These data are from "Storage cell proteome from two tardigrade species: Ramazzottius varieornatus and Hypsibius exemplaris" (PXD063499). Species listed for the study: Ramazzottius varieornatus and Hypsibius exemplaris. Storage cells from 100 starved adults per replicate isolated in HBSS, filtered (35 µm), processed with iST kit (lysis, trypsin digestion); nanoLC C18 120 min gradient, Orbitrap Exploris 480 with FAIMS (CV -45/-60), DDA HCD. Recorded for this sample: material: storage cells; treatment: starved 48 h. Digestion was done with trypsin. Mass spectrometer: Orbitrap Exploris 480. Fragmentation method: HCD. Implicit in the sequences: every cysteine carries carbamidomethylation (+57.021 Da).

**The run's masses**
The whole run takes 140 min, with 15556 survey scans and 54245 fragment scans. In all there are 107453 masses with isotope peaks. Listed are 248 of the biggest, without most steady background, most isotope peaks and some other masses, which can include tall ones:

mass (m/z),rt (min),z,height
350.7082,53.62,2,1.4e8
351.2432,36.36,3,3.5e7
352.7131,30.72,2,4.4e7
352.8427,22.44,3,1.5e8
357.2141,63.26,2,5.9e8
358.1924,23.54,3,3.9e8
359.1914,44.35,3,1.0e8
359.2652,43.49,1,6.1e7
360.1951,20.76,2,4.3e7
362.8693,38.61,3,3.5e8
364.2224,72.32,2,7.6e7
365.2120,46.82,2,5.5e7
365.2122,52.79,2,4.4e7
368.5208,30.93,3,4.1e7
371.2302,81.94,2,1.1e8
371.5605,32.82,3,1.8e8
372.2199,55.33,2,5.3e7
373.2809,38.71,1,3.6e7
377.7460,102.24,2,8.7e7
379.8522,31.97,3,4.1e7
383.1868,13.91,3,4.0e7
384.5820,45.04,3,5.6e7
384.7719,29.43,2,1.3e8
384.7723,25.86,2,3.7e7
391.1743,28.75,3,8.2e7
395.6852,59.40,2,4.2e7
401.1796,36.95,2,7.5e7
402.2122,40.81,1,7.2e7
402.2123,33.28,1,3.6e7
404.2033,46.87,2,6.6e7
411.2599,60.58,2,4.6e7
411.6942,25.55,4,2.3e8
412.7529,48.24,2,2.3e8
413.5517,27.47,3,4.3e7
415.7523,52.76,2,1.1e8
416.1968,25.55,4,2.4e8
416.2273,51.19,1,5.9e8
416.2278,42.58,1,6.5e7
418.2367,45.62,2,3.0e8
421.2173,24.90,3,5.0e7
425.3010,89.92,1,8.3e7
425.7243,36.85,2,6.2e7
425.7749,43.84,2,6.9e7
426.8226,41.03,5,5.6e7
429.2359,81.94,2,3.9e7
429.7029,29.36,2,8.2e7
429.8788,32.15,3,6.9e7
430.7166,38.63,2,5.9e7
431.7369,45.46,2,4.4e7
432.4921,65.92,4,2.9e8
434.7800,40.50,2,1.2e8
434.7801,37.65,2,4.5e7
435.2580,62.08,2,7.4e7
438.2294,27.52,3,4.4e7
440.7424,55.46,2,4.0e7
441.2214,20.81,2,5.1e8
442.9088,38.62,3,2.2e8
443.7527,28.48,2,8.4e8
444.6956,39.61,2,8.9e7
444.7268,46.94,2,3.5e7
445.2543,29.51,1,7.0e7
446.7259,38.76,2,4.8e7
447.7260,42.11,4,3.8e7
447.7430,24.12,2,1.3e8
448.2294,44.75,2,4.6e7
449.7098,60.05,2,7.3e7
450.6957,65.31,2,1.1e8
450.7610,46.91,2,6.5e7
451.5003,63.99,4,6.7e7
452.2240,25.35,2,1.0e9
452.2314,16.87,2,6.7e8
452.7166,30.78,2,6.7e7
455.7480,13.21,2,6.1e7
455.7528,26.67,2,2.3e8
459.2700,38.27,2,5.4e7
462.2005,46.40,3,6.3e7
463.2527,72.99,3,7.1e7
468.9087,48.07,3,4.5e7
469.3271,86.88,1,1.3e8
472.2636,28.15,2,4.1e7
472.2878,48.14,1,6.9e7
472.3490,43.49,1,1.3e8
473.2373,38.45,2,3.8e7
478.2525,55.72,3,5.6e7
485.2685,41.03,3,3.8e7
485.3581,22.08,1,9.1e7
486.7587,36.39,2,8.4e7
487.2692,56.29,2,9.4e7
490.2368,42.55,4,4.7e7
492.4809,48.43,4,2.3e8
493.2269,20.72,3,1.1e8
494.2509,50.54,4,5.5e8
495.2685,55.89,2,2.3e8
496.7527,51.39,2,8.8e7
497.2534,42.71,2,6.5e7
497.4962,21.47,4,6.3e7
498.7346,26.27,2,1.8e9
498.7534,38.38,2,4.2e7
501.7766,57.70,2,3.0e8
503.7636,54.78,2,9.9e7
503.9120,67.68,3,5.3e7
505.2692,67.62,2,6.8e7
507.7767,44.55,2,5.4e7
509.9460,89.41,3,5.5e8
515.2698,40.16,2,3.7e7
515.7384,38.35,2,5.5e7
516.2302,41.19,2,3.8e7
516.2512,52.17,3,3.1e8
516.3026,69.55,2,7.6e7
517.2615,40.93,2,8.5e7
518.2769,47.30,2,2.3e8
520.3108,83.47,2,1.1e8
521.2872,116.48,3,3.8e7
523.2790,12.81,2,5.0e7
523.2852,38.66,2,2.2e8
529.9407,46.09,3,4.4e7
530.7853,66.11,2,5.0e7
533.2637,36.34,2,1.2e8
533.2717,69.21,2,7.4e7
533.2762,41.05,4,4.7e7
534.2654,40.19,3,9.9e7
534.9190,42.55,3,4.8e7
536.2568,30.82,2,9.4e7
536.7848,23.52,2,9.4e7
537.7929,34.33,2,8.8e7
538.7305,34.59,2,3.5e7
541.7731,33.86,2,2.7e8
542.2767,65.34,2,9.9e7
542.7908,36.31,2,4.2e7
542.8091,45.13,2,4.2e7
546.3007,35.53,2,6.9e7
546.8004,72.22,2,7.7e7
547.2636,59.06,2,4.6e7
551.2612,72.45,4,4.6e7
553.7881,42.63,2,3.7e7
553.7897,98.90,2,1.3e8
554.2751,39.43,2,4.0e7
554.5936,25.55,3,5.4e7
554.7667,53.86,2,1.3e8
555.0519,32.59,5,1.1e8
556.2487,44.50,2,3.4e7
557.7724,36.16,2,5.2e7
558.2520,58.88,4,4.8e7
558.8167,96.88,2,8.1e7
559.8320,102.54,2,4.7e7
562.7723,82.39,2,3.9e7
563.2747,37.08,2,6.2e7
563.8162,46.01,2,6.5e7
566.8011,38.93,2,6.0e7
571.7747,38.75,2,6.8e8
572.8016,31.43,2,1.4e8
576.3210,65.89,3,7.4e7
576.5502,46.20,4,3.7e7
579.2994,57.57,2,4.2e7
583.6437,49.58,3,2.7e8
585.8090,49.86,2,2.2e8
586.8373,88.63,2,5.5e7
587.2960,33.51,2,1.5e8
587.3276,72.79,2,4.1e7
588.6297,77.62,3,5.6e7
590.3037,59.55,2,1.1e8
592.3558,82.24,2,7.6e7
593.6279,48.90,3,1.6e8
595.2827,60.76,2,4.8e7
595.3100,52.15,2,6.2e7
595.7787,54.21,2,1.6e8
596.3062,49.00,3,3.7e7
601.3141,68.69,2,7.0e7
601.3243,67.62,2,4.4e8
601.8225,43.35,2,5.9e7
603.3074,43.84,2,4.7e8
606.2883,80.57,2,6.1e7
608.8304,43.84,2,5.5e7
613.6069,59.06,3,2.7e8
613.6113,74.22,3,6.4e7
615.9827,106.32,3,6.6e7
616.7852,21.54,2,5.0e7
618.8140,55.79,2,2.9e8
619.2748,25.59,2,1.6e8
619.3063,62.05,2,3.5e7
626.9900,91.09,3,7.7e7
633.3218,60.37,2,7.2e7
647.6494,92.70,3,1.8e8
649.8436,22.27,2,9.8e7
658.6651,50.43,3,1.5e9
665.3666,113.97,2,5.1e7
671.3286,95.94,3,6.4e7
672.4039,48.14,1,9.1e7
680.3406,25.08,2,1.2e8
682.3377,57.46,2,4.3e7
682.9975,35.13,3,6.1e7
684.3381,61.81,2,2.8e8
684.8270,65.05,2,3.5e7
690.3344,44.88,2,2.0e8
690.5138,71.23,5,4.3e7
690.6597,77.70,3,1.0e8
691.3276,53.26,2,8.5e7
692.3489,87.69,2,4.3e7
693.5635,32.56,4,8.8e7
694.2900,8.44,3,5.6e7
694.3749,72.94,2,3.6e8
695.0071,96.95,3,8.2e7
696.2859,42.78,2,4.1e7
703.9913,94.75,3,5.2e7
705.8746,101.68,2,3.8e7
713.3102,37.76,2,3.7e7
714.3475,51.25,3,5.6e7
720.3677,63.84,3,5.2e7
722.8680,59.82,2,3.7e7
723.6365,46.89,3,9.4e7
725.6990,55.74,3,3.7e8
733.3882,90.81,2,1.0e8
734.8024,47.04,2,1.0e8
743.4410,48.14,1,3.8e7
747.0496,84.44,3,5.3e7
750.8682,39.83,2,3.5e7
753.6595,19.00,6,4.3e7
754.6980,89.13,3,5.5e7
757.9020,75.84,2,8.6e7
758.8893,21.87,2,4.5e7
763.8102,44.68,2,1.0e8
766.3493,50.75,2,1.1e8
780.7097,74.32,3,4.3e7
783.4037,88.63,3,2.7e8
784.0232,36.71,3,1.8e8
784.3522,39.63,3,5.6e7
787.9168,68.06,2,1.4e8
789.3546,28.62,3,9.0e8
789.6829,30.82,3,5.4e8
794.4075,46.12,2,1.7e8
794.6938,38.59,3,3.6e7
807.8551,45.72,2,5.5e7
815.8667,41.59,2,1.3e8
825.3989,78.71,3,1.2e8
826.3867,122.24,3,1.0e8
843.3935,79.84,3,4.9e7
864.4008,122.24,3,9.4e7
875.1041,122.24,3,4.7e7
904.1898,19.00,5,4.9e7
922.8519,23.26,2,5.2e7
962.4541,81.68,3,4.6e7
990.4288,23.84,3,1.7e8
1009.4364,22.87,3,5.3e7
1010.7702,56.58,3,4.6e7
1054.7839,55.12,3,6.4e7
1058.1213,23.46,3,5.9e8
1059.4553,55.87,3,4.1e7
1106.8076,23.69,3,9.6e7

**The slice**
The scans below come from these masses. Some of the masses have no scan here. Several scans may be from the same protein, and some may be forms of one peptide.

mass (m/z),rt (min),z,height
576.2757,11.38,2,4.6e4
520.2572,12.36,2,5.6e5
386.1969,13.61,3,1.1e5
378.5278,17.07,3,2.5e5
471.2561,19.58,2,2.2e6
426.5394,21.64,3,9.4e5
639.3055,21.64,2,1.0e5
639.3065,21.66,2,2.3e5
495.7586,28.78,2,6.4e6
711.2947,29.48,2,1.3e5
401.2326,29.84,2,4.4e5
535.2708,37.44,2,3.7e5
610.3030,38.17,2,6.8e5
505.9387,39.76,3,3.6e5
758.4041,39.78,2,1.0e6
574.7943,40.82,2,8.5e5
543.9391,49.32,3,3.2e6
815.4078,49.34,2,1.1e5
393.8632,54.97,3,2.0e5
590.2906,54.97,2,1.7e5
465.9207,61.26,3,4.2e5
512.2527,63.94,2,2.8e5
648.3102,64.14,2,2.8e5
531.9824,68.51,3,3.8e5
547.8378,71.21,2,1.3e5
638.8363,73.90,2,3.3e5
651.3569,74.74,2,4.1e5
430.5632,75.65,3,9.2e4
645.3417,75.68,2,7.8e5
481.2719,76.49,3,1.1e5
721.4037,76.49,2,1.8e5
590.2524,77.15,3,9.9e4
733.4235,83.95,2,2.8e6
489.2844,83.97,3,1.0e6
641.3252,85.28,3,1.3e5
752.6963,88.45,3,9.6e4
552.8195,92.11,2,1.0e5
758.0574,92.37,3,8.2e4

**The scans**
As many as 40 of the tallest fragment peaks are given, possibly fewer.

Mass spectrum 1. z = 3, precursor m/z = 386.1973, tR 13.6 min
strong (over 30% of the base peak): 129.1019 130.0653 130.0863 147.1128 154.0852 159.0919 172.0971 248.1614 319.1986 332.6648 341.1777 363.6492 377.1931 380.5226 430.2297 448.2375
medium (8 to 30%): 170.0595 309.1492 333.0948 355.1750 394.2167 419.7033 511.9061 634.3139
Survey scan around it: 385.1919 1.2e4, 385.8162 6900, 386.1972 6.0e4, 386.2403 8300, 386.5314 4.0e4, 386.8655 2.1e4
Matches:
1. HKQEWEATK (highly likely, 95%)
Protein: Glucosidase 2 subunit beta (RvY_09603-1, A0A1D1VC30)
Peak annotations: y1-H2O = 129.1019 | immonium W = 159.0919 | y1 = 147.1128 | y1-NH3 = 130.0863 | y2 = 248.1614 | y4-H2O = 430.2297 | y4 = 448.2375 | p-NH3+++ = 380.5226 | y3 = 319.1986 | b3-NH3 = 377.1931 | y5 = 634.3139 | b5++ = 355.1750 | y5-NH3++ = 309.1492 | b3 = 394.2167 | b6++ = 419.7033

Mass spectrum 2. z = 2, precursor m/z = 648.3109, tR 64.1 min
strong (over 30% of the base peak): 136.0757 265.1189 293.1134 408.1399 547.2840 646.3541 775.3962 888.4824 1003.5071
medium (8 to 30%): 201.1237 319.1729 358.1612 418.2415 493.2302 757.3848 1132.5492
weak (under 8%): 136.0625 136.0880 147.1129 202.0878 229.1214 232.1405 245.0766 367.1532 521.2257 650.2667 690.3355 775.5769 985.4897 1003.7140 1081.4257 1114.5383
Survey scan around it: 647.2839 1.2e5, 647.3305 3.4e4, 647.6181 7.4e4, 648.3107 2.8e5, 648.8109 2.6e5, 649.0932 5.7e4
Matches:
1. YEDIEVEVSGR (almost certain, 99%)
Protein: RNA helicase (RvY_01609-1, A0A1D1UKD7)
Peak annotations: y9 = 1003.5071 | immonium Y = 136.0757 | y7 = 775.3962 | a2 = 265.1189 | b3 = 408.1399 | y6 = 646.3541 | b2 = 293.1134 | y8 = 888.4824 | y5 = 547.2840 | y10 = 1132.5492 | y4 = 418.2415 | y3 = 319.1729 | a4 = 493.2302 | int. EDI = 358.1612 | y7-H2O = 757.3848 | y10-H2O = 1114.5383 | y2 = 232.1405 | b4 = 521.2257 | y9-H2O = 985.4897 | int. ED = 245.0766 | b5 = 650.2667

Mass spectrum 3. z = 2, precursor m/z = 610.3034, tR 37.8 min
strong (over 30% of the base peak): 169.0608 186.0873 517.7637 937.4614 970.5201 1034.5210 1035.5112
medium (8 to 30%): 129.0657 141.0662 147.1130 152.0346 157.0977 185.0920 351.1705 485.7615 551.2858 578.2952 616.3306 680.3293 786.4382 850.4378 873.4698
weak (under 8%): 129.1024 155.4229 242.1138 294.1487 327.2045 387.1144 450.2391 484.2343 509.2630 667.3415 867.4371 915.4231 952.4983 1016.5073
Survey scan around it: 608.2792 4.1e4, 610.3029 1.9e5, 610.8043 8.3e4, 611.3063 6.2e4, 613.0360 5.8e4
Matches:
1. GQPSGLETVGM[Oxidation]K (almost certain, 99%)
Protein: Small ribosomal subunit protein eS6 (RvY_15604-1, A0A1D1VVH8)
Peak annotations: y10++ = 517.7637 | y10 = 1034.5210 | b2 = 186.0873 | b2-NH3 = 169.0608 | y10-CH4SO = 970.5201 | y9 = 937.4614 | y8 = 850.4378 | y10-CH4SO++ = 485.7615 | int. PS = 185.0920 | y9-CH4SO = 873.4698 | int. VG = 157.0977 | y6 = 680.3293 | y8-CH4SO = 786.4382 | y5 = 551.2858 | y3 = 351.1705 | y1 = 147.1130 | y6-CH4SO = 616.3306 | y10-H2O = 1016.5073 | y1-H2O = 129.1024 | y2 = 294.1487 | y4 = 450.2391 | int. PSG = 242.1138

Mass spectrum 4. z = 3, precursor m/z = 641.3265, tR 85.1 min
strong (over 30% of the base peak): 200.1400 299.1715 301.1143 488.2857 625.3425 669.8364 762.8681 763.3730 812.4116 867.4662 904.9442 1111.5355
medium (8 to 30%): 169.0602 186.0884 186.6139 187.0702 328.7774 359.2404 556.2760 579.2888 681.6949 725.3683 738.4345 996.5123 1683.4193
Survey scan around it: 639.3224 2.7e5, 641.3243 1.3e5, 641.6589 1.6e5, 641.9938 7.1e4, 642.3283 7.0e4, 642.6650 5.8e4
Matches:
1. LGQVGENLDEEIHEAIR (almost certain, 99%)
Protein: Glucosidase 2 subunit beta (RvY_09603-1, A0A1D1VC30)
Peak annotations: y9 = 1111.5355 | y13++ iso1 = 763.3730 | b3 = 299.1715 | y13++ = 762.8681 | y14++ = 812.4116 | y5 = 625.3425 | y4 = 488.2857 | y7 = 867.4662 | y16++ = 904.9442 | int. GEN = 301.1143 | y11++ = 669.8364 | int. GQ = 186.0884 | y3 = 359.2404 | y9++ = 556.2760 | int. GE = 187.0702 | y8 = 996.5123 | int. GE-H2O = 169.0602

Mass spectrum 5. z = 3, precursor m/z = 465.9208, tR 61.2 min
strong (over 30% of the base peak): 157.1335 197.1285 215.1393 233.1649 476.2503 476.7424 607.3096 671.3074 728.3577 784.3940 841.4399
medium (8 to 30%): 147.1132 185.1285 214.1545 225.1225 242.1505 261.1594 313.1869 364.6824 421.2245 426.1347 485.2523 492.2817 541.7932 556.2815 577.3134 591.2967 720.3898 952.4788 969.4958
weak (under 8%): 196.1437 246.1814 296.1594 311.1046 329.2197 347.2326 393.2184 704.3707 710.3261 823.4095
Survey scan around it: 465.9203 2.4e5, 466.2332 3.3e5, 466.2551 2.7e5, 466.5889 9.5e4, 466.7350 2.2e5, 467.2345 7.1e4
Matches:
1. ELAIQIHDESLK (almost certain, 99%)
Protein: RNA helicase (RvY_01609-1, A0A1D1UKD7)
Peak annotations: y8-NH3++ = 476.7424 | int. LA-CO = 157.1335 | y8-H2O++ = 476.2503 | y6 = 728.3577 | a2 = 215.1393 | y7 = 841.4399 | y9++ = 541.7932 | y6++ = 364.6824 | y10++ = 577.3134 | y1 = 147.1132 | y8 = 969.4958 | y5 = 591.2967 | int. AIQ = 313.1869 | y8++ = 485.2523 | int. LA = 185.1285 | int. IQ = 242.1505 | b2-H2O = 225.1225 | y8-NH3 = 952.4788 | int. IQ-CO = 214.1545 | y7++ = 421.2245 | b3-H2O = 296.1594 | y3-H2O = 329.2197 | y3 = 347.2326

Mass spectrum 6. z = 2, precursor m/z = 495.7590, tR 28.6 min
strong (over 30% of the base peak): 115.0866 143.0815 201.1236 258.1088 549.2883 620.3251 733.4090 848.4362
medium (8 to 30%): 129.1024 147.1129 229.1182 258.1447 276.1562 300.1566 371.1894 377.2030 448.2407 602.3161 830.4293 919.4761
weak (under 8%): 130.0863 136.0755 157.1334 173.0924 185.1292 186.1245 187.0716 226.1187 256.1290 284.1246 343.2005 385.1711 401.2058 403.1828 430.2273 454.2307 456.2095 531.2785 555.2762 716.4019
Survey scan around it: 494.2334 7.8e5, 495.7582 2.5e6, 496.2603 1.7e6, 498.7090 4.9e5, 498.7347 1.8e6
Matches:
1. AADLATATEK (almost certain, 99%)
Protein: Small ribosomal subunit protein eS6 (RvY_15604-1, A0A1D1VVH8)
Peak annotations: a2 = 115.0866 | b3 = 258.1088 | b2 = 143.0815 | y6 = 620.3251 | y8 = 848.4362 | y5 = 549.2883 | int. DL-CO = 201.1236 | y7 = 733.4090 | y3 = 377.2030 | y4 = 448.2407 | int. DL = 229.1182 | y1 = 147.1129 | int. ADL = 300.1566 | y2 = 276.1562 | y6-H2O = 602.3161 | y8-H2O = 830.4293 | y9 = 919.4761 | y1-H2O = 129.1024 | b4 = 371.1894 | y2-H2O = 258.1447 | a4 = 343.2005 | int. AT = 173.0924 | int. AD = 187.0716 | y4-H2O = 430.2273 | y5-H2O = 531.2785 | y1-NH3 = 130.0863 | int. LA-CO = 157.1334 | int. LA = 185.1292 | int. TATE = 403.1828 | int. DLAT = 401.2058

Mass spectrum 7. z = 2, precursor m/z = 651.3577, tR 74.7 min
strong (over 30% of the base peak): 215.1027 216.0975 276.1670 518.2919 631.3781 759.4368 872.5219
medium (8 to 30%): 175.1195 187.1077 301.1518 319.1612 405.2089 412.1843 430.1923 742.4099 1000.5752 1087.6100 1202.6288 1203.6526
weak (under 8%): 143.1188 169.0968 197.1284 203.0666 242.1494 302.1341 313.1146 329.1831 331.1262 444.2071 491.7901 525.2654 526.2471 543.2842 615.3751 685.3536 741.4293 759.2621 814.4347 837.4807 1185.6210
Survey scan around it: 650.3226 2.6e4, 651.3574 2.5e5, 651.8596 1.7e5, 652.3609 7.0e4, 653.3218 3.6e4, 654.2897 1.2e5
Matches:
1. VDSQLQLLETR (almost certain, 99%)
Protein: Glucosidase 2 subunit beta (RvY_09603-1, A0A1D1VC30)
Peak annotations: y6 = 759.4368 | y7 = 872.5219 | y5 = 631.3781 | y4 = 518.2919 | b2 = 215.1027 | y2 = 276.1670 | int. SQ = 216.0975 | y9 = 1087.6100 | y3 = 405.2089 | y10 = 1202.6288 | a2 = 187.1077 | y8 = 1000.5752 | b4-H2O = 412.1843 | b4 = 430.1923 | y6-NH3 = 742.4099 | y1 = 175.1195 | int. DSQ = 331.1262 | y6-H2O = 741.4293 | int. SQL = 329.1831 | int. DSQL = 444.2071 | int. DS = 203.0666 | b5 = 543.2842 | int. DSQ-H2O = 313.1146 | b5-NH3 = 526.2471 | b3 = 302.1341 | int. QL = 242.1494 | b5-H2O = 525.2654 | y8-H2O++ = 491.7901 | y10-NH3 = 1185.6210

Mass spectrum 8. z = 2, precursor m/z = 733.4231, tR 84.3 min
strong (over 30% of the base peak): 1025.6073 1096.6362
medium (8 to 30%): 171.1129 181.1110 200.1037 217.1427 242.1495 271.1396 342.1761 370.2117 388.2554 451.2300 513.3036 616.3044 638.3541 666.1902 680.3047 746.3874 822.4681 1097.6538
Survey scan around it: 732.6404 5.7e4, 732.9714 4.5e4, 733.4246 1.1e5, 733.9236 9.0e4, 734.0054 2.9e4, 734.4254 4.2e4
Matches:
1. VAAQAPEVAQILAGK (highly likely, 90%)
Protein: Small ribosomal subunit protein eS6 (RvY_15604-1, A0A1D1VVH8)
Peak annotations: y10 = 1025.6073 | y11 = 1096.6362 | int. AQ = 200.1037 | b2 = 171.1129 | int. AAQA = 342.1761 | int. AAQ = 271.1396 | y10++ = 513.3036 | b3 = 242.1495 | y4 = 388.2554 | b4 = 370.2117 | int. PEVAQI = 638.3541

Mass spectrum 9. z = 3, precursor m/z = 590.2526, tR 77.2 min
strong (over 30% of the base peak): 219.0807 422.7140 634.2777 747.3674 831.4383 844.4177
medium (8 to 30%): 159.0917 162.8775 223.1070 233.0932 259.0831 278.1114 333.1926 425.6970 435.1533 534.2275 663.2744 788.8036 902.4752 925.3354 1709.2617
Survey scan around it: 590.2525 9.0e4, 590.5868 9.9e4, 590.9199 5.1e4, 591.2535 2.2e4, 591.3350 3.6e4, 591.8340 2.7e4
Matches:
1. M[Oxidation]ASEVEM[Oxidation]DPLGDEWK (almost certain, 99%)
Protein: Small ribosomal subunit protein eS6 (RvY_15604-1, A0A1D1VVH8)
Peak annotations: y7 = 844.4177 | y5 = 634.2777 | y6 = 747.3674 | y7++ = 422.7140 | b2 = 219.0807 | b8 = 925.3354 | b5 = 534.2275 | y2 = 333.1926 | b4 = 435.1533 | a3 = 278.1114 | y3-NH3++ = 223.1070 | b6 = 663.2744 | immonium W = 159.0917

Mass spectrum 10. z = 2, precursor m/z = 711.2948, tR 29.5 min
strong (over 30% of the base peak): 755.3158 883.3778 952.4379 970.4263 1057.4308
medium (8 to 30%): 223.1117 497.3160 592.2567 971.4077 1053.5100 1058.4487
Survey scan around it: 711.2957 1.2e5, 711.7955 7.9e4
Matches:
1. GGSYSSGAYQDDSK (highly likely, 90%)
Protein: Uncharacterized protein (RvY_09023, A0A1D1VH32)
Peak annotations: y9 = 970.4263 | y10 = 1057.4308 | y8 = 883.3778 | y6 = 755.3158 | y5 = 592.2567

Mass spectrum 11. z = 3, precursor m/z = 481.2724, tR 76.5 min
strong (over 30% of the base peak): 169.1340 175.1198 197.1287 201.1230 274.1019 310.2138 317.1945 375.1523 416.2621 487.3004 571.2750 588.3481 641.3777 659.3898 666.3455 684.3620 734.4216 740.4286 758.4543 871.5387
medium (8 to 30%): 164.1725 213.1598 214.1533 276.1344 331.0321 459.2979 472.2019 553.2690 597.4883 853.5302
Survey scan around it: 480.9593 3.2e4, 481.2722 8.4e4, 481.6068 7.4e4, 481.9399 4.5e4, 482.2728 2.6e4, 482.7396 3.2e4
Matches:
1. SGETPVLVATAVAAR (almost certain, 99%)
Protein: RNA helicase (RvY_01609-1, A0A1D1UKD7)
Peak annotations: y7 = 659.3898 | y6 = 588.3481 | y4 = 416.2621 | y5 = 487.3004 | b7 = 684.3620 | b3 = 274.1019 | int. PV = 197.1287 | int. PV-CO = 169.1340 | y8 = 758.4543 | int. PVL = 310.2138 | y3 = 317.1945 | b7-H2O = 666.3455 | y1 = 175.1198 | b6 = 571.2750 | y7-H2O = 641.3777 | y9 = 871.5387 | b4 = 375.1523 | y9-H2O = 853.5302 | int. VL = 213.1598 | b6-H2O = 553.2690 | b5 = 472.2019

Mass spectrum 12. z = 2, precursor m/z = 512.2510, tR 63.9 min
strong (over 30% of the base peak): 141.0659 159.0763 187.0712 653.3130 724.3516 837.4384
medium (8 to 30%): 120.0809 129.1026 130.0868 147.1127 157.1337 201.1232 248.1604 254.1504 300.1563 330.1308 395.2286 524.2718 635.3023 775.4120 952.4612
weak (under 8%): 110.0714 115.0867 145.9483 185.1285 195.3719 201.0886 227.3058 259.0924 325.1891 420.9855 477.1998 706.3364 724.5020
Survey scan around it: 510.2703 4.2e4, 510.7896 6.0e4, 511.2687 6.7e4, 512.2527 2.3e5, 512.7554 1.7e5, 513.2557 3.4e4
Matches:
1. ADLAEEFTK (highly likely, 90%)
Protein: E2 ubiquitin-conjugating enzyme (RvY_18443, A0A1D1W5S0)
Peak annotations: y6 = 724.3516 | y5 = 653.3130 | y7 = 837.4384 | b2 = 187.0712 | a2 = 159.0763 | b3 = 300.1563 | y2 = 248.1604 | y3 = 395.2286 | y4 = 524.2718 | y8 = 952.4612 | y1-H2O = 129.1026 | y1 = 147.1127 | int. LA-CO = 157.1337 | y5-H2O = 635.3023 | immonium F = 120.0809 | int. AEE = 330.1308 | y1-NH3 = 130.0868 | y6-H2O = 706.3364 | int. EE = 259.0924 | int. LA = 185.1285 | int. AEEF = 477.1998 | int. AE = 201.0886

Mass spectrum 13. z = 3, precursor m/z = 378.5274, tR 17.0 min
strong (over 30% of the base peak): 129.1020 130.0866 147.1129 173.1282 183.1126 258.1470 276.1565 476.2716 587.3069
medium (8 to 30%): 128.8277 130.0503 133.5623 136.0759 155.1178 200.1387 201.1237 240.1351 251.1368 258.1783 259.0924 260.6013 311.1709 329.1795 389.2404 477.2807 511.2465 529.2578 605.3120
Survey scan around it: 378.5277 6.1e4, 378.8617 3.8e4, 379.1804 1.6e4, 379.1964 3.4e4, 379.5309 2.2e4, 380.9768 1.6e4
Matches:
1. AKEEAESLEK (almost certain, 98%)
Protein: Glucosidase 2 subunit beta (RvY_09603-1, A0A1D1VC30)
Peak annotations: y1-H2O = 129.1020 | y4 = 476.2716 | y1 = 147.1129 | y2-H2O = 258.1470 | y2 = 276.1565 | int. SL-CO = 173.1282 | b2-NH3 = 183.1126 | y5-H2O = 587.3069 | y1-NH3 = 130.0866 | y3 = 389.2404 | b5 = 529.2578 | b2 = 200.1387 | y5 = 605.3120 | int. SL = 201.1237 | b3-H2O = 311.1709 | int. EE = 259.0924 | b5-H2O = 511.2465 | b3 = 329.1795

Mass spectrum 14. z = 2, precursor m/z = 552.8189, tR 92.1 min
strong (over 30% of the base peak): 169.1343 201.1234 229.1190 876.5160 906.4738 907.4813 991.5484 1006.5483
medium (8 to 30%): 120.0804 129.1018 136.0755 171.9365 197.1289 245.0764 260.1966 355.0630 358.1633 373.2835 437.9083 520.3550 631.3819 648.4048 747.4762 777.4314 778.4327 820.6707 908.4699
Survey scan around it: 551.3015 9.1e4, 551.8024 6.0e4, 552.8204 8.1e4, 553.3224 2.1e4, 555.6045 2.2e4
Matches:
1. LDEVQFLLK (almost certain, 99%)
Protein: Uncharacterized protein (RvY_04905, A0A1D1UTU3)
Peak annotations: y8 = 991.5484 | y7 = 876.5160 | a2 = 201.1234 | b2 = 229.1190 | y6 = 747.4762 | y5 = 648.4048 | y3 = 373.2835 | b3 = 358.1633 | int. DE = 245.0764 | y4 = 520.3550 | immonium F = 120.0804 | y5-NH3 = 631.3819 | y1-H2O = 129.1018 | y2 = 260.1966

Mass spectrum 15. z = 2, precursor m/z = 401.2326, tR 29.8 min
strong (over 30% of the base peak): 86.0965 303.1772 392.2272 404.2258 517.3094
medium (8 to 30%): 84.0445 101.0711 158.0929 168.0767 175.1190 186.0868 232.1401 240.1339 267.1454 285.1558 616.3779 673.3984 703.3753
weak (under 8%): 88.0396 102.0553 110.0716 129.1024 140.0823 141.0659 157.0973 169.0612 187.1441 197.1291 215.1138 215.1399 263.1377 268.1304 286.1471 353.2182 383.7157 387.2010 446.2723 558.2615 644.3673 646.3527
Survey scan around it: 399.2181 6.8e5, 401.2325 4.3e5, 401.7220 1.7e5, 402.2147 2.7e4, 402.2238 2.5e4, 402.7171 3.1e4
Matches:
1. QGVLTAGR (almost certain, 99%)
Protein: Small ribosomal subunit protein eS6 (RvY_15604-1, A0A1D1VVH8)
Peak annotations: p-H2O++ = 392.2272 | y4 = 404.2258 | y5 = 517.3094 | immonium L/I = 86.0965 | y3 = 303.1772 | b2-H2O = 168.0767 | y6 = 616.3779 | y7 = 673.3984 | b3 = 285.1558 | y1 = 175.1190 | b3-H2O = 267.1454 | b2 = 186.0868 | y2 = 232.1401 | a1 = 101.0711 | a2 = 158.0929 | immonium Q-NH3 = 84.0445 | int. GV-CO = 129.1024 | b3-NH3 = 268.1304 | b2-NH3 = 169.0612 | int. LT = 215.1399 | y2-NH3 = 215.1138 | int. GV = 157.0973 | int. LT-H2O = 197.1291 | int. LT-CO = 187.1441 | y4-NH3 = 387.2010

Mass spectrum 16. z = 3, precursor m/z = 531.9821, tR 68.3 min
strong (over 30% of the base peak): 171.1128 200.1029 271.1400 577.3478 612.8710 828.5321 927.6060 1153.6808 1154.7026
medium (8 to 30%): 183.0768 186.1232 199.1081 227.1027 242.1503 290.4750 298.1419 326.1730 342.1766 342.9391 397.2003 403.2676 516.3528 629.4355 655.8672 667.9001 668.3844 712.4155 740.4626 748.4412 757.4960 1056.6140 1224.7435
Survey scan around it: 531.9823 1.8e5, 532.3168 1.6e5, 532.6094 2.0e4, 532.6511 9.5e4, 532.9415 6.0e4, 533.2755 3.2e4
Against scan 8, this peptide measures about 128.09 Da heavier. Recurring here: that scan's b2 and b3. Shifted by that mass, divided by the ion's charge: scan 8's y4 to 516.3528 (y5 here), y10 to 1153.6808 (y11 here), y10++ to 577.3478 (y11++ here), y11 to 1224.7435 (y12 here).
Matches:
1. VAAQAPEVAQILAGKK (almost certain, 99%)
Protein: Small ribosomal subunit protein eS6 (RvY_15604-1, A0A1D1VVH8)
Peak annotations: y11++ = 577.3478 | y11 = 1153.6808 | b2 = 171.1128 | int. AQ = 200.1029 | y8 = 828.5321 | int. AAQ = 271.1400 | y12++ = 612.8710 | y9 = 927.6060 | y13-NH3++ = 668.3844 | int. PE = 227.1027 | y5 = 516.3528 | y7 = 757.4960 | b3 = 242.1503 | y12 = 1224.7435 | y6 = 629.4355 | y4 = 403.2676 | y13-H2O++ = 667.9001 | y14++ = 712.4155 | y7-NH3 = 740.4626 | int. PEV = 326.1730 | int. GK = 186.1232 | int. AAQA = 342.1766 | int. PE-CO = 199.1081 | int. APE = 298.1419

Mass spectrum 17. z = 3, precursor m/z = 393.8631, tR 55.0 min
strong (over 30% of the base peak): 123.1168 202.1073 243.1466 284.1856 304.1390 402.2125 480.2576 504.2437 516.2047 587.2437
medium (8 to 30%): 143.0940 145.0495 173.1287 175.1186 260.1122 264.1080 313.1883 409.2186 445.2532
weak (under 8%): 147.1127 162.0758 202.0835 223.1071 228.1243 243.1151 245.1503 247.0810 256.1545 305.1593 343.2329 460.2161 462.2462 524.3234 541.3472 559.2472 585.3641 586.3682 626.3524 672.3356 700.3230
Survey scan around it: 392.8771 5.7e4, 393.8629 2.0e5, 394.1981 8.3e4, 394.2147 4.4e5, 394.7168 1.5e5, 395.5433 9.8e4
Matches:
1. DREDALASFR (highly likely, 90%)
Protein: RNA helicase (RvY_01609-1, A0A1D1UKD7)
Peak annotations: y4 = 480.2576 | b5 = 587.2437 | b4 = 516.2047 | y3 = 409.2186 | y1 = 175.1186 | b6 = 700.3230 | y4-H2O = 462.2462 | y2-NH3 = 305.1593 | a5 = 559.2472

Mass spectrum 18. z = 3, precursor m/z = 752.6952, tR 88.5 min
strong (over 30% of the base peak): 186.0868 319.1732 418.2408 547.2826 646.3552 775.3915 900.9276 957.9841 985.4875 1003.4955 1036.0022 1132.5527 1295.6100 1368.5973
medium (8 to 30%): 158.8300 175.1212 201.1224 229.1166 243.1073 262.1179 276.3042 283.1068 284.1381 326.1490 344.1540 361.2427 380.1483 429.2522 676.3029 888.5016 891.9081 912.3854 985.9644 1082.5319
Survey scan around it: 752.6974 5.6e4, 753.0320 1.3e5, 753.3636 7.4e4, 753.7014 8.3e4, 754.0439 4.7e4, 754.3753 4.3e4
Against scan 2, the neutral mass is about 960.46 Da heavier. The peaks in common include scan 2's y3, y4, y5, y6, y7, y9 and y10. Shifted by that mass: scan 2's b3 to 1368.5973 (b12 here).
Matches:
1. ANTGINFDKYEDIEVEVSGR (almost certain, 99%)
Protein: RNA helicase (RvY_01609-1, A0A1D1UKD7)
Peak annotations: y6 = 646.3552 | y7 = 775.3915 | y5 = 547.2826 | y4 = 418.2408 | y11 = 1295.6100 | b2 = 186.0868 | y9 = 1003.4955 | y3 = 319.1732 | y18++ = 1036.0022 | y10 = 1132.5527 | b12 = 1368.5973 | y17++ = 985.4875 | b12-NH3++ = 676.3029 | int. DI-CO = 201.1224 | y15-NH3++ = 891.9081 | b4 = 344.1540 | y1 = 175.1212 | int. NF = 262.1179 | b4-H2O = 326.1490 | int. DI = 229.1166

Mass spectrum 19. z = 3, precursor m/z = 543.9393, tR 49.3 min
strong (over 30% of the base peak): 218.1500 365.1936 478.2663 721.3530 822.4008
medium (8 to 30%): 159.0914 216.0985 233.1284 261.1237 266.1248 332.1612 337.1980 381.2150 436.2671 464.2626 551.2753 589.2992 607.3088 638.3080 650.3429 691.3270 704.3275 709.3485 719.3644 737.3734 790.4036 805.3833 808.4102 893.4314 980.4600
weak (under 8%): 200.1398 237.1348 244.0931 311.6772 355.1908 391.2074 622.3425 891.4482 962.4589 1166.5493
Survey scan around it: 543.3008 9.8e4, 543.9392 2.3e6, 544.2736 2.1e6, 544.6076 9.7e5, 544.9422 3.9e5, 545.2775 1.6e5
Matches:
1. VGAHVWSATNEPYAK (almost certain, 99%)
Protein: CUB domain-containing protein (RvY_00418-3, A0A1D1UMM5)
Peak annotations: y4 = 478.2663 | y6 = 721.3530 | b4 = 365.1936 | y7 = 822.4008 | y2 = 218.1500 | b5 = 464.2626 | int. GAH = 266.1248 | b8 = 808.4102 | b7 = 737.3734 | int. PYA = 332.1612 | y5-H2O = 589.2992 | b7-H2O = 719.3644 | immonium W = 159.0914 | b8-H2O = 790.4036 | y3 = 381.2150 | a5 = 436.2671 | b6 = 650.3429 | int. PY = 261.1237 | y5 = 607.3088 | a4 = 337.1980 | int. PY-CO = 233.1284 | y6-NH3 = 704.3275 | int. TN = 216.0985 | y8 = 893.4314 | y9 = 980.4600 | b9-H2O = 891.4482 | y10 = 1166.5493 | int. NE = 244.0931 | a6 = 622.3425 | a3 = 200.1398 | int. HV = 237.1348 | y9-H2O = 962.4589

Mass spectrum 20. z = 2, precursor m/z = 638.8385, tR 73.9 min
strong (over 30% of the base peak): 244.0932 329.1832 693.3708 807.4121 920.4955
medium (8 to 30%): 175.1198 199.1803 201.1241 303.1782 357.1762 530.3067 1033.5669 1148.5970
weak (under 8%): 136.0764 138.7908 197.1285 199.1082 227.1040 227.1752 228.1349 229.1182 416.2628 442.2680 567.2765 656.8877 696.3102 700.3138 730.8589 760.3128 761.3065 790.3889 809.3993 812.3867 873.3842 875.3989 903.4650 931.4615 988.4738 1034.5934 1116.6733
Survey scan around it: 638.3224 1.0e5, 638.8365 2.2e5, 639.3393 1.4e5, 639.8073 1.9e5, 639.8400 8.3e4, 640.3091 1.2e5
Matches:
1. GADILNYNLQR (almost certain, 99%)
Protein: RNA helicase (RvY_01609-1, A0A1D1UKD7)
Peak annotations: y7 = 920.4955 | y6 = 807.4121 | b3 = 244.0932 | y5 = 693.3708 | a4 = 329.1832 | int. DI-CO = 201.1241 | y4 = 530.3067 | b4 = 357.1762 | y1 = 175.1198 | int. IL-CO = 199.1803 | y8 = 1033.5669 | y9 = 1148.5970 | y2 = 303.1782 | y7-NH3 = 903.4650 | int. IL = 227.1752 | y6-NH3 = 790.3889 | y3 = 416.2628 | int. LN = 228.1349 | int. DI = 229.1182 | immonium Y = 136.0764 | b6-NH3 = 567.2765

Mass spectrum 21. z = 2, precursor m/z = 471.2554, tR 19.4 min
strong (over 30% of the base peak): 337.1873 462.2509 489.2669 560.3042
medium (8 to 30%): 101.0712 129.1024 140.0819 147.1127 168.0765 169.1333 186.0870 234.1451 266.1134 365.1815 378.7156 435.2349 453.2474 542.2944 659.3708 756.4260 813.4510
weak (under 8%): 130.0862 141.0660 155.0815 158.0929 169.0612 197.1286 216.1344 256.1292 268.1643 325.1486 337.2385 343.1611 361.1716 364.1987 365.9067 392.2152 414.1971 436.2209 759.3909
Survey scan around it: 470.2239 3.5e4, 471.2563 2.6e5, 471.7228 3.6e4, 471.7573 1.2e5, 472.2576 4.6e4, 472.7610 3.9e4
Matches:
1. QGPVAPGTSK (almost certain, 99%)
Protein: Small ribosomal subunit protein eS6 (RvY_15604-1, A0A1D1VVH8)
Peak annotations: y5 = 489.2669 | p-H2O++ = 462.2509 | y6 = 560.3042 | b2-H2O = 168.0765 | b3-NH3 = 266.1134 | y8++ = 378.7156 | y8 = 756.4260 | b4-NH3 = 365.1815 | int. PV-CO = 169.1333 | y7 = 659.3708 | b5-H2O = 435.2349 | y2 = 234.1451 | y1-H2O = 129.1024 | y9 = 813.4510 | a1 = 101.0712 | y6-H2O = 542.2944 | y1 = 147.1127 | b5 = 453.2474 | b2 = 186.0870 | y4 = 392.2152 | int. PV = 197.1286 | b5-NH3 = 436.2209 | b2-NH3 = 169.0612 | a2 = 158.0929 | y1-NH3 = 130.0862 | b4-H2O = 364.1987 | int. PGTS = 343.1611 | int. GP = 155.0815 | int. PGT = 256.1292 | y2-H2O = 216.1344 | int. PVA = 268.1643

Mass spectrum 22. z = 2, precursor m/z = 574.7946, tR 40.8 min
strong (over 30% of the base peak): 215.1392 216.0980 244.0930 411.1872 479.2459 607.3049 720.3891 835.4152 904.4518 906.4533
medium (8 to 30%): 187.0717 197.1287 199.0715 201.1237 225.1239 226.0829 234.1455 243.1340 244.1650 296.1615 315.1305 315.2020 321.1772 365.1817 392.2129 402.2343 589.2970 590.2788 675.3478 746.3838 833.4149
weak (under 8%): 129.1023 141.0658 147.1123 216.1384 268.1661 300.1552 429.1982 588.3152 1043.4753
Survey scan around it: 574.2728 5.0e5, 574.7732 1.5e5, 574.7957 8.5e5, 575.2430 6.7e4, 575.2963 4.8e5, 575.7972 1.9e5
Matches:
1. ELADIQSASSK (almost certain, 99%)
Protein: E2 ubiquitin-conjugating enzyme (RvY_18443, A0A1D1W5S0)
Peak annotations: a2 = 215.1392 | y9 = 906.4533 | y8 = 835.4152 | y6 = 607.3049 | y5 = 479.2459 | y7 = 720.3891 | int. QS = 216.0980 | b4-H2O = 411.1872 | b2 = 243.1340 | y6-NH3 = 590.2788 | y3 = 321.1772 | b2-H2O = 225.1239 | int. AD = 187.0717 | y4 = 392.2129 | b3-H2O = 296.1615 | y6-H2O = 589.2970 | y2 = 234.1455 | y1 = 147.1123 | y1-H2O = 129.1023 | b4 = 429.1982 | int. LAD = 300.1552
Apparently also in the isolation window: NEASASWSAPK/2 at m/z 574.27, with b2 = 244.0930 | y2 = 244.1650 | b3 = 315.1305 | y3 = 315.2020 | y4 = 402.2343 | y5 = 588.3152 | y6 = 675.3478 | y7 = 746.3838 | y8 = 833.4149 | y9 = 904.4518

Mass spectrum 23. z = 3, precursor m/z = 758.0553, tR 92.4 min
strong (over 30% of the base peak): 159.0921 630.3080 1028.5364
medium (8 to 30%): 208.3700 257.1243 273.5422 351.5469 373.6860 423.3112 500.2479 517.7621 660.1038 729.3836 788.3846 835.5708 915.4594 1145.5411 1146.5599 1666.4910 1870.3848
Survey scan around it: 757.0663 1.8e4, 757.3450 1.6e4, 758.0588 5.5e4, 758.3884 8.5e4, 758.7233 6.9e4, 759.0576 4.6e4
Matches:
1. VGSTSENITQQVLWVPEEQK (highly likely, 90%)
Protein: RNA helicase (RvY_01609-1, A0A1D1UKD7)
Peak annotations: y5 = 630.3080 | y8 = 1028.5364 | immonium W = 159.0921 | y7 = 915.4594 | b11 = 1145.5411 | y6 = 729.3836 | b8 = 788.3846 | int. QQ = 257.1243

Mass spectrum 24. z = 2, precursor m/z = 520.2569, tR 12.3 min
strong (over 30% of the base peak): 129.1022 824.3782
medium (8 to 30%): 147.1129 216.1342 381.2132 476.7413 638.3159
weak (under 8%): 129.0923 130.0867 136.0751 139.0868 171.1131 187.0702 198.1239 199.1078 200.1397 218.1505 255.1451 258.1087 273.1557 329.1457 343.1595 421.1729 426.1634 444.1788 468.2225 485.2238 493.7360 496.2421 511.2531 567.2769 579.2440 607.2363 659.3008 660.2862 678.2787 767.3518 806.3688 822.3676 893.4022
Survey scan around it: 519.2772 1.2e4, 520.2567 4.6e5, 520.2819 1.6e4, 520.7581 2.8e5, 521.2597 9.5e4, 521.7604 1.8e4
Matches:
1. SKGEAADYAK (almost certain, 99%)
Protein: Small ribosomal subunit protein eS6 (RvY_15604-1, A0A1D1VVH8)
Peak annotations: y1-H2O = 129.1022 | y8 = 824.3782 | b2 = 216.1342 | y3 = 381.2132 | y9++ = 476.7413 | y1 = 147.1129 | y6 = 638.3159 | y2 = 218.1505 | b2-H2O = 198.1239 | y1-NH3 = 130.0867 | b7 = 659.3008 | immonium Y = 136.0751 | y7 = 767.3518 | y4 = 496.2421 | y5 = 567.2769 | b2-NH3 = 199.1078 | int. GEA = 258.1087 | y8-H2O = 806.3688 | y9-NH3++ = 468.2225 | int. AADY = 421.1729 | b3-H2O = 255.1451 | b8 = 822.3676 | p-H2O++ = 511.2531 | b3 = 273.1557 | int. GE = 187.0702 | int. GEAA = 329.1457 | b9 = 893.4022 | y2-H2O = 200.1397

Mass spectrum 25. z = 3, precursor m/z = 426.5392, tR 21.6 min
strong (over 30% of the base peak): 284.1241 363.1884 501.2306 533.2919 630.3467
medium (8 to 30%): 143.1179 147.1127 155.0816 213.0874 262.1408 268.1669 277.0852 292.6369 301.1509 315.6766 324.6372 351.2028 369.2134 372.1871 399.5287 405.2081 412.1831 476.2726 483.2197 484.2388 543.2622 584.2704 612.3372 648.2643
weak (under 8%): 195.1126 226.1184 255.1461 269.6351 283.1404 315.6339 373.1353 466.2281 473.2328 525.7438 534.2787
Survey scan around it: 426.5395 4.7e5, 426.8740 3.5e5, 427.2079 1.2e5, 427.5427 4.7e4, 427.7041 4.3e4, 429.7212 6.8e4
Matches:
1. KGDAEM[Oxidation]PGLTDK (almost certain, 99%)
Protein: Small ribosomal subunit protein eS6 (RvY_15604-1, A0A1D1VVH8)
Peak annotations: y6 = 630.3467 | b5 = 501.2306 | y3 = 363.1884 | b3-NH3 = 284.1241 | y5 = 533.2919 | y1 = 147.1127 | b4 = 372.1871 | y6++ = 315.6766 | int. PGLTD = 484.2388 | y2 = 262.1408 | b5-H2O = 483.2197 | int. PG = 155.0816 | b6 = 648.2643 | b6-CH4SO = 584.2704 | int. PGL = 268.1669 | y4 = 476.2726 | b3 = 301.1509 | y6-H2O = 612.3372 | p-CH4SO+++ = 405.2081 | int. EM[Oxidation] = 277.0852 | b6++ = 324.6372 | int. PGLT = 369.2134 | b3-H2O = 283.1404 | b6-H2O++ = 315.6339 | a5 = 473.2328 | int. GDAE = 373.1353

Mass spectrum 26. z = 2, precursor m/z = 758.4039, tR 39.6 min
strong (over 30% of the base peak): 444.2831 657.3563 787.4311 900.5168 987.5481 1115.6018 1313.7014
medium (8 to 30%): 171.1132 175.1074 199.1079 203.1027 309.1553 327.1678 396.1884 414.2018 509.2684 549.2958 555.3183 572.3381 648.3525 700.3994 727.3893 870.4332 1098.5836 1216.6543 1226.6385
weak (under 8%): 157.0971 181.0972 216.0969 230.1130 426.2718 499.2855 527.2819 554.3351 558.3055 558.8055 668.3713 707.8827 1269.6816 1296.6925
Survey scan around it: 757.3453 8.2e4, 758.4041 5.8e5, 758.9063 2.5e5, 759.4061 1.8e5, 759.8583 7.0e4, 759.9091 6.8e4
Matches:
1. TTPTQSISQQPTVK (almost certain, 99%)
Protein: Small ribosomal subunit protein eS6 (RvY_15604-1, A0A1D1VVH8)
Peak annotations: y12++ = 657.3563 | y7 = 787.4311 | y9 = 987.5481 | y4 = 444.2831 | y12 = 1313.7014 | y10 = 1115.6018 | y8 = 900.5168 | y11 = 1216.6543 | int. TP = 199.1079 | int. PTQ-H2O = 309.1553 | int. PTQ = 327.1678 | a2 = 175.1074 | int. TP-CO = 171.1132 | int. PTQS = 414.2018 | y12-H2O++ = 648.3525 | y10-H2O++ = 549.2958 | b2 = 203.1027 | y5 = 572.3381 | y10-NH3 = 1098.5836 | y6 = 700.3994 | y5-NH3 = 555.3183 | y4-H2O = 426.2718 | int. TP-H2O = 181.0972 | int. QS = 216.0969 | int. PTQSI = 527.2819 | int. TQ = 230.1130 | y5-H2O = 554.3351 | y10++ iso1 = 558.8055 | y13++ = 707.8827 | y12-NH3 = 1296.6925 | y10++ = 558.3055

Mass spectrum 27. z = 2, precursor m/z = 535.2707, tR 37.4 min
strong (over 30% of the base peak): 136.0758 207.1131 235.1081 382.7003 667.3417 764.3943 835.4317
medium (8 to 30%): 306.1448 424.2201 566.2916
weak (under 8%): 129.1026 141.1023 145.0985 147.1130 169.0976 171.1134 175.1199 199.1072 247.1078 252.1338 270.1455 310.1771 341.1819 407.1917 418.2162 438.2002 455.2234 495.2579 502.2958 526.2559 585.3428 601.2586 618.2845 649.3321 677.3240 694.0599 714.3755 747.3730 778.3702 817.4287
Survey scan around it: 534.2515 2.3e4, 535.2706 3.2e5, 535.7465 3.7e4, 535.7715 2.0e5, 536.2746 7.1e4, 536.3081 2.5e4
Matches:
1. AYAPTAANYK (almost certain, 99%)
Protein: CUB domain-containing protein (RvY_00418-3, A0A1D1UMM5)
Peak annotations: a2 = 207.1131 | b2 = 235.1081 | y7 = 764.3943 | y7++ = 382.7003 | immonium Y = 136.0758 | y8 = 835.4317 | y6 = 667.3417 | y5 = 566.2916 | b3 = 306.1448 | y3 = 424.2201 | y4 = 495.2579 | y1 = 147.1130 | int. AP-CO = 141.1023 | int. PTAAN = 455.2234 | y1-H2O = 129.1026 | int. PT = 199.1072 | int. APT = 270.1455 | y2 = 310.1771 | int. PT-CO = 171.1134 | y6-H2O = 649.3321 | int. AP = 169.0976 | int. PTAANY = 618.2845 | y7-NH3 = 747.3730 | int. APTA = 341.1819 | int. APT-H2O = 252.1338 | y8++ = 418.2162 | y3-NH3 = 407.1917 | y8-H2O = 817.4287

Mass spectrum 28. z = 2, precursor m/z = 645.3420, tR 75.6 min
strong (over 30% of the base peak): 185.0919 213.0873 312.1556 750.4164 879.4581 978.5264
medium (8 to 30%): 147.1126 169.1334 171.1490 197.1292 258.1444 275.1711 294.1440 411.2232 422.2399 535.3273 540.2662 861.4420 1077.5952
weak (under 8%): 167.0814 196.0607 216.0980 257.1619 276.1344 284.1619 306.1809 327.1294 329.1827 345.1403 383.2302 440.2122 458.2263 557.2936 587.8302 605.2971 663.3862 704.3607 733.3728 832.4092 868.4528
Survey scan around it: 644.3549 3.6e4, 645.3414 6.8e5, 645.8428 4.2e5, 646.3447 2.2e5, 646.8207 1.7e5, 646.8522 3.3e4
Matches:
1. DPVVESQLFQK (almost certain, 99%)
Protein: RNA helicase (RvY_01609-1, A0A1D1UKD7)
Peak annotations: y8 = 978.5264 | y7 = 879.4581 | b3 = 312.1556 | b2 = 213.0873 | a2 = 185.0919 | y6 = 750.4164 | y9 = 1077.5952 | y3 = 422.2399 | b4 = 411.2232 | int. PV-CO = 169.1334 | y2-NH3 = 258.1444 | y2 = 275.1711 | y4 = 535.3273 | y7-H2O = 861.4420 | y1 = 147.1126 | b3-H2O = 294.1440 | int. PV = 197.1292 | b5 = 540.2662 | int. ESQL = 458.2263 | y2-H2O = 257.1619 | y10++ = 587.8302 | a3 = 284.1619 | int. ESQ = 345.1403 | int. FQ = 276.1344 | int. SQ = 216.0980 | y5 = 663.3862 | a4 = 383.2302 | int. SQL = 329.1827 | int. ESQ-H2O = 327.1294

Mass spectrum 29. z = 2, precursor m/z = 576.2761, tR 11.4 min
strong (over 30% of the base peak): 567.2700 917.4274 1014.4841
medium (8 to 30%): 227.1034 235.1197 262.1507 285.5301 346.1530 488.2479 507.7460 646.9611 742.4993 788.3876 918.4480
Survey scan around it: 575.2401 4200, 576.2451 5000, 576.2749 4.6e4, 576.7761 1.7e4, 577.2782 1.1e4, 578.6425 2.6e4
Matches:
1. HPEQATPESR (almost certain, 99%)
Protein: Uncharacterized protein (RvY_04905, A0A1D1UTU3)
Peak annotations: p-H2O++ = 567.2700 | y9 = 1014.4841 | y8 = 917.4274 | b2 = 235.1197 | y7 = 788.3876 | y4 = 488.2479 | y9++ = 507.7460 | int. PE = 227.1034 | b3-H2O = 346.1530 | y2 = 262.1507

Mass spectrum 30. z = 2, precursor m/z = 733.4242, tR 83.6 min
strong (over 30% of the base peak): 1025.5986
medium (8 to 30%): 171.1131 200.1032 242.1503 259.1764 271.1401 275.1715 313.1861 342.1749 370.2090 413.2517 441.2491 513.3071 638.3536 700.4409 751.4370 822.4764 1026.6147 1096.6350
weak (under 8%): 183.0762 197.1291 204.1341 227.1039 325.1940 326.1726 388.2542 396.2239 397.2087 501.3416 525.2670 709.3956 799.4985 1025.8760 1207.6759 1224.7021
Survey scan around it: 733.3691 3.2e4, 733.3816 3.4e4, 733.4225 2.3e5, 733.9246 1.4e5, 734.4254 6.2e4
Same precursor as scan 8. Shared peaks include scan 8's b2, b3, b4, y4, y10, y10++ and y11.
Matches:
1. VAAQAPEVAQILAGK (almost certain, 99%)
Protein: Small ribosomal subunit protein eS6 (RvY_15604-1, A0A1D1VVH8)
Peak annotations: y10 = 1025.5986 | y11 = 1096.6350 | b2 = 171.1131 | int. AQ = 200.1032 | int. AAQA = 342.1749 | int. AAQ = 271.1401 | y10++ = 513.3071 | int. PEVAQI = 638.3536 | b4 = 370.2090 | b3 = 242.1503 | y3 = 275.1715 | b5 = 441.2491 | y7 = 700.4409 | int. AQI = 313.1861 | a5 = 413.2517 | y4 = 388.2542 | int. PEVAQ = 525.2670 | y12 = 1224.7021 | y2 = 204.1341 | int. APEV = 397.2087 | y8 = 799.4985 | y5 = 501.3416 | y12-NH3 = 1207.6759 | int. PEV = 326.1726 | int. PE = 227.1039

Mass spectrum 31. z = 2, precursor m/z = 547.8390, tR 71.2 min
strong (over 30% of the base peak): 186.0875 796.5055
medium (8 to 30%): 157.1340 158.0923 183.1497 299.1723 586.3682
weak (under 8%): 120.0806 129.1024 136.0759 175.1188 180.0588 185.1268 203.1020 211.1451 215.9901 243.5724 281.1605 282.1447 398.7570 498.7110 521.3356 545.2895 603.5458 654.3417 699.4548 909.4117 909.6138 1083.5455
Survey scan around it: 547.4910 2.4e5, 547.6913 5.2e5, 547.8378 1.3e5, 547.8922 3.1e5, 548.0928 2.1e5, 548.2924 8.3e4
Matches:
1. NAIPIVLAQR (almost certain, 99%)
Protein: RNA helicase (RvY_01609-1, A0A1D1UKD7)
Peak annotations: y7 = 796.5055 | b2 = 186.0875 | b3 = 299.1723 | a2 = 158.0923 | int. IP-CO = 183.1497 | y5 = 586.3682 | int. AI-CO = 157.1340 | y6 = 699.4548 | int. IP = 211.1451 | b3-H2O = 281.1605 | y7++ = 398.7570 | b3-NH3 = 282.1447 | y1 = 175.1188 | int. AI = 185.1268

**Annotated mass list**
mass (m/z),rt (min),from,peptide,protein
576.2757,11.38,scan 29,HPEQATPESR,Uncharacterized protein (A0A1D1UTU3)
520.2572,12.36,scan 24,SKGEAADYAK,Small ribosomal subunit protein eS6 (A0A1D1VVH8)
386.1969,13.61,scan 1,HKQEWEATK,Glucosidase 2 subunit beta (A0A1D1VC30)
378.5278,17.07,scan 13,AKEEAESLEK,Glucosidase 2 subunit beta (A0A1D1VC30)
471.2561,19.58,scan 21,QGPVAPGTSK,Small ribosomal subunit protein eS6 (A0A1D1VVH8)
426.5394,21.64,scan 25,KGDAEM[Oxidation]PGLTDK,Small ribosomal subunit protein eS6 (A0A1D1VVH8)
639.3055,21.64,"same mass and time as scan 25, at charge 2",KGDAEM[Oxidation]PGLTDK,Small ribosomal subunit protein eS6 (A0A1D1VVH8)
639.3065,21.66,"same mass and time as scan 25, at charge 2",KGDAEM[Oxidation]PGLTDK,Small ribosomal subunit protein eS6 (A0A1D1VVH8)
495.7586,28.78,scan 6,AADLATATEK,Small ribosomal subunit protein eS6 (A0A1D1VVH8)
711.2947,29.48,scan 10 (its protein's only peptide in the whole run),GGSYSSGAYQDDSK,Uncharacterized protein (A0A1D1VH32) (rests on one peptide)
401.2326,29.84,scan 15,QGVLTAGR,Small ribosomal subunit protein eS6 (A0A1D1VVH8)
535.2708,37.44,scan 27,AYAPTAANYK,CUB domain-containing protein (A0A1D1UMM5)
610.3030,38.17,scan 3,GQPSGLETVGM[Oxidation]K,Small ribosomal subunit protein eS6 (A0A1D1VVH8)
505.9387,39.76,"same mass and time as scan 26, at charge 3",TTPTQSISQQPTVK,Small ribosomal subunit protein eS6 (A0A1D1VVH8)
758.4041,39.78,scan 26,TTPTQSISQQPTVK,Small ribosomal subunit protein eS6 (A0A1D1VVH8)
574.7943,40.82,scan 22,ELADIQSASSK,E2 ubiquitin-conjugating enzyme (A0A1D1W5S0)
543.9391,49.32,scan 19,VGAHVWSATNEPYAK,CUB domain-containing protein (A0A1D1UMM5)
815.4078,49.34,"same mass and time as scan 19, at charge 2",VGAHVWSATNEPYAK,CUB domain-containing protein (A0A1D1UMM5)
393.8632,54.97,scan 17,DREDALASFR,RNA helicase (A0A1D1UKD7)
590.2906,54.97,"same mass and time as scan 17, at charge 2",DREDALASFR,RNA helicase (A0A1D1UKD7)
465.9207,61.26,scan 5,ELAIQIHDESLK,RNA helicase (A0A1D1UKD7)
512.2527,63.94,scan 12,ADLAEEFTK,E2 ubiquitin-conjugating enzyme (A0A1D1W5S0)
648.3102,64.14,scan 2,YEDIEVEVSGR,RNA helicase (A0A1D1UKD7)
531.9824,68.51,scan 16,VAAQAPEVAQILAGKK,Small ribosomal subunit protein eS6 (A0A1D1VVH8)
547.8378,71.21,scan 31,NAIPIVLAQR,RNA helicase (A0A1D1UKD7)
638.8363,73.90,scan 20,GADILNYNLQR,RNA helicase (A0A1D1UKD7)
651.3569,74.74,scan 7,VDSQLQLLETR,Glucosidase 2 subunit beta (A0A1D1VC30)
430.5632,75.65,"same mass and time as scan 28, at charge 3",DPVVESQLFQK,RNA helicase (A0A1D1UKD7)
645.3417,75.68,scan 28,DPVVESQLFQK,RNA helicase (A0A1D1UKD7)
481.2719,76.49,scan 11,SGETPVLVATAVAAR,RNA helicase (A0A1D1UKD7)
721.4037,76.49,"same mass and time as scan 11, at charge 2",SGETPVLVATAVAAR,RNA helicase (A0A1D1UKD7)
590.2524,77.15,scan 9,M[Oxidation]ASEVEM[Oxidation]DPLGDEWK,Small ribosomal subunit protein eS6 (A0A1D1VVH8)
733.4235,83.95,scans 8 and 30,VAAQAPEVAQILAGK,Small ribosomal subunit protein eS6 (A0A1D1VVH8)
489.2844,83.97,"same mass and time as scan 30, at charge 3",VAAQAPEVAQILAGK,Small ribosomal subunit protein eS6 (A0A1D1VVH8)
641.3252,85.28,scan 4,LGQVGENLDEEIHEAIR,Glucosidase 2 subunit beta (A0A1D1VC30)
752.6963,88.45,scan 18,ANTGINFDKYEDIEVEVSGR,RNA helicase (A0A1D1UKD7)
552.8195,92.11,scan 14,LDEVQFLLK,Uncharacterized protein (A0A1D1UTU3)
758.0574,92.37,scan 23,VGSTSENITQQVLWVPEEQK,RNA helicase (A0A1D1UKD7)

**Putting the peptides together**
- Scans 1, 4, 7 and 13: 4 peptides of Glucosidase 2 subunit beta (RvY_09603-1, A0A1D1VC30). These scans cover residues 172-182, 189-198, 204-212 and 247-263 of its 521 residues.
- Scans 2, 5, 11, 17, 18, 20, 23, 28 and 31: 9 peptides of RNA helicase (RvY_01609-1, A0A1D1UKD7). These scans cover residues 298-328, 365-374, 428-439, 559-578, 608-618 and 634-658 of its 829 residues.
- Scans 3, 6, 8, 9, 15, 16, 21, 24, 25, 26 and 30: 10 peptides of Small ribosomal subunit protein eS6 (RvY_15604-1, A0A1D1VVH8). These scans cover residues 32-46, 65-72, 116-127, 203-212, 244-257, 262-299 and 341-350 of its 367 residues.
- Scans 12 and 22: 2 peptides of E2 ubiquitin-conjugating enzyme (RvY_18443, A0A1D1W5S0). These scans cover residues 10-20 and 123-131 of its 153 residues.
- Scans 14 and 29: 2 peptides of Uncharacterized protein (RvY_04905, A0A1D1UTU3). These scans cover residues 633-641 and 957-966 of its 1126 residues.
- Scans 19 and 27: 2 peptides of CUB domain-containing protein (RvY_00418-3, A0A1D1UMM5). These scans cover residues 260-269 and 272-286 of its 484 residues.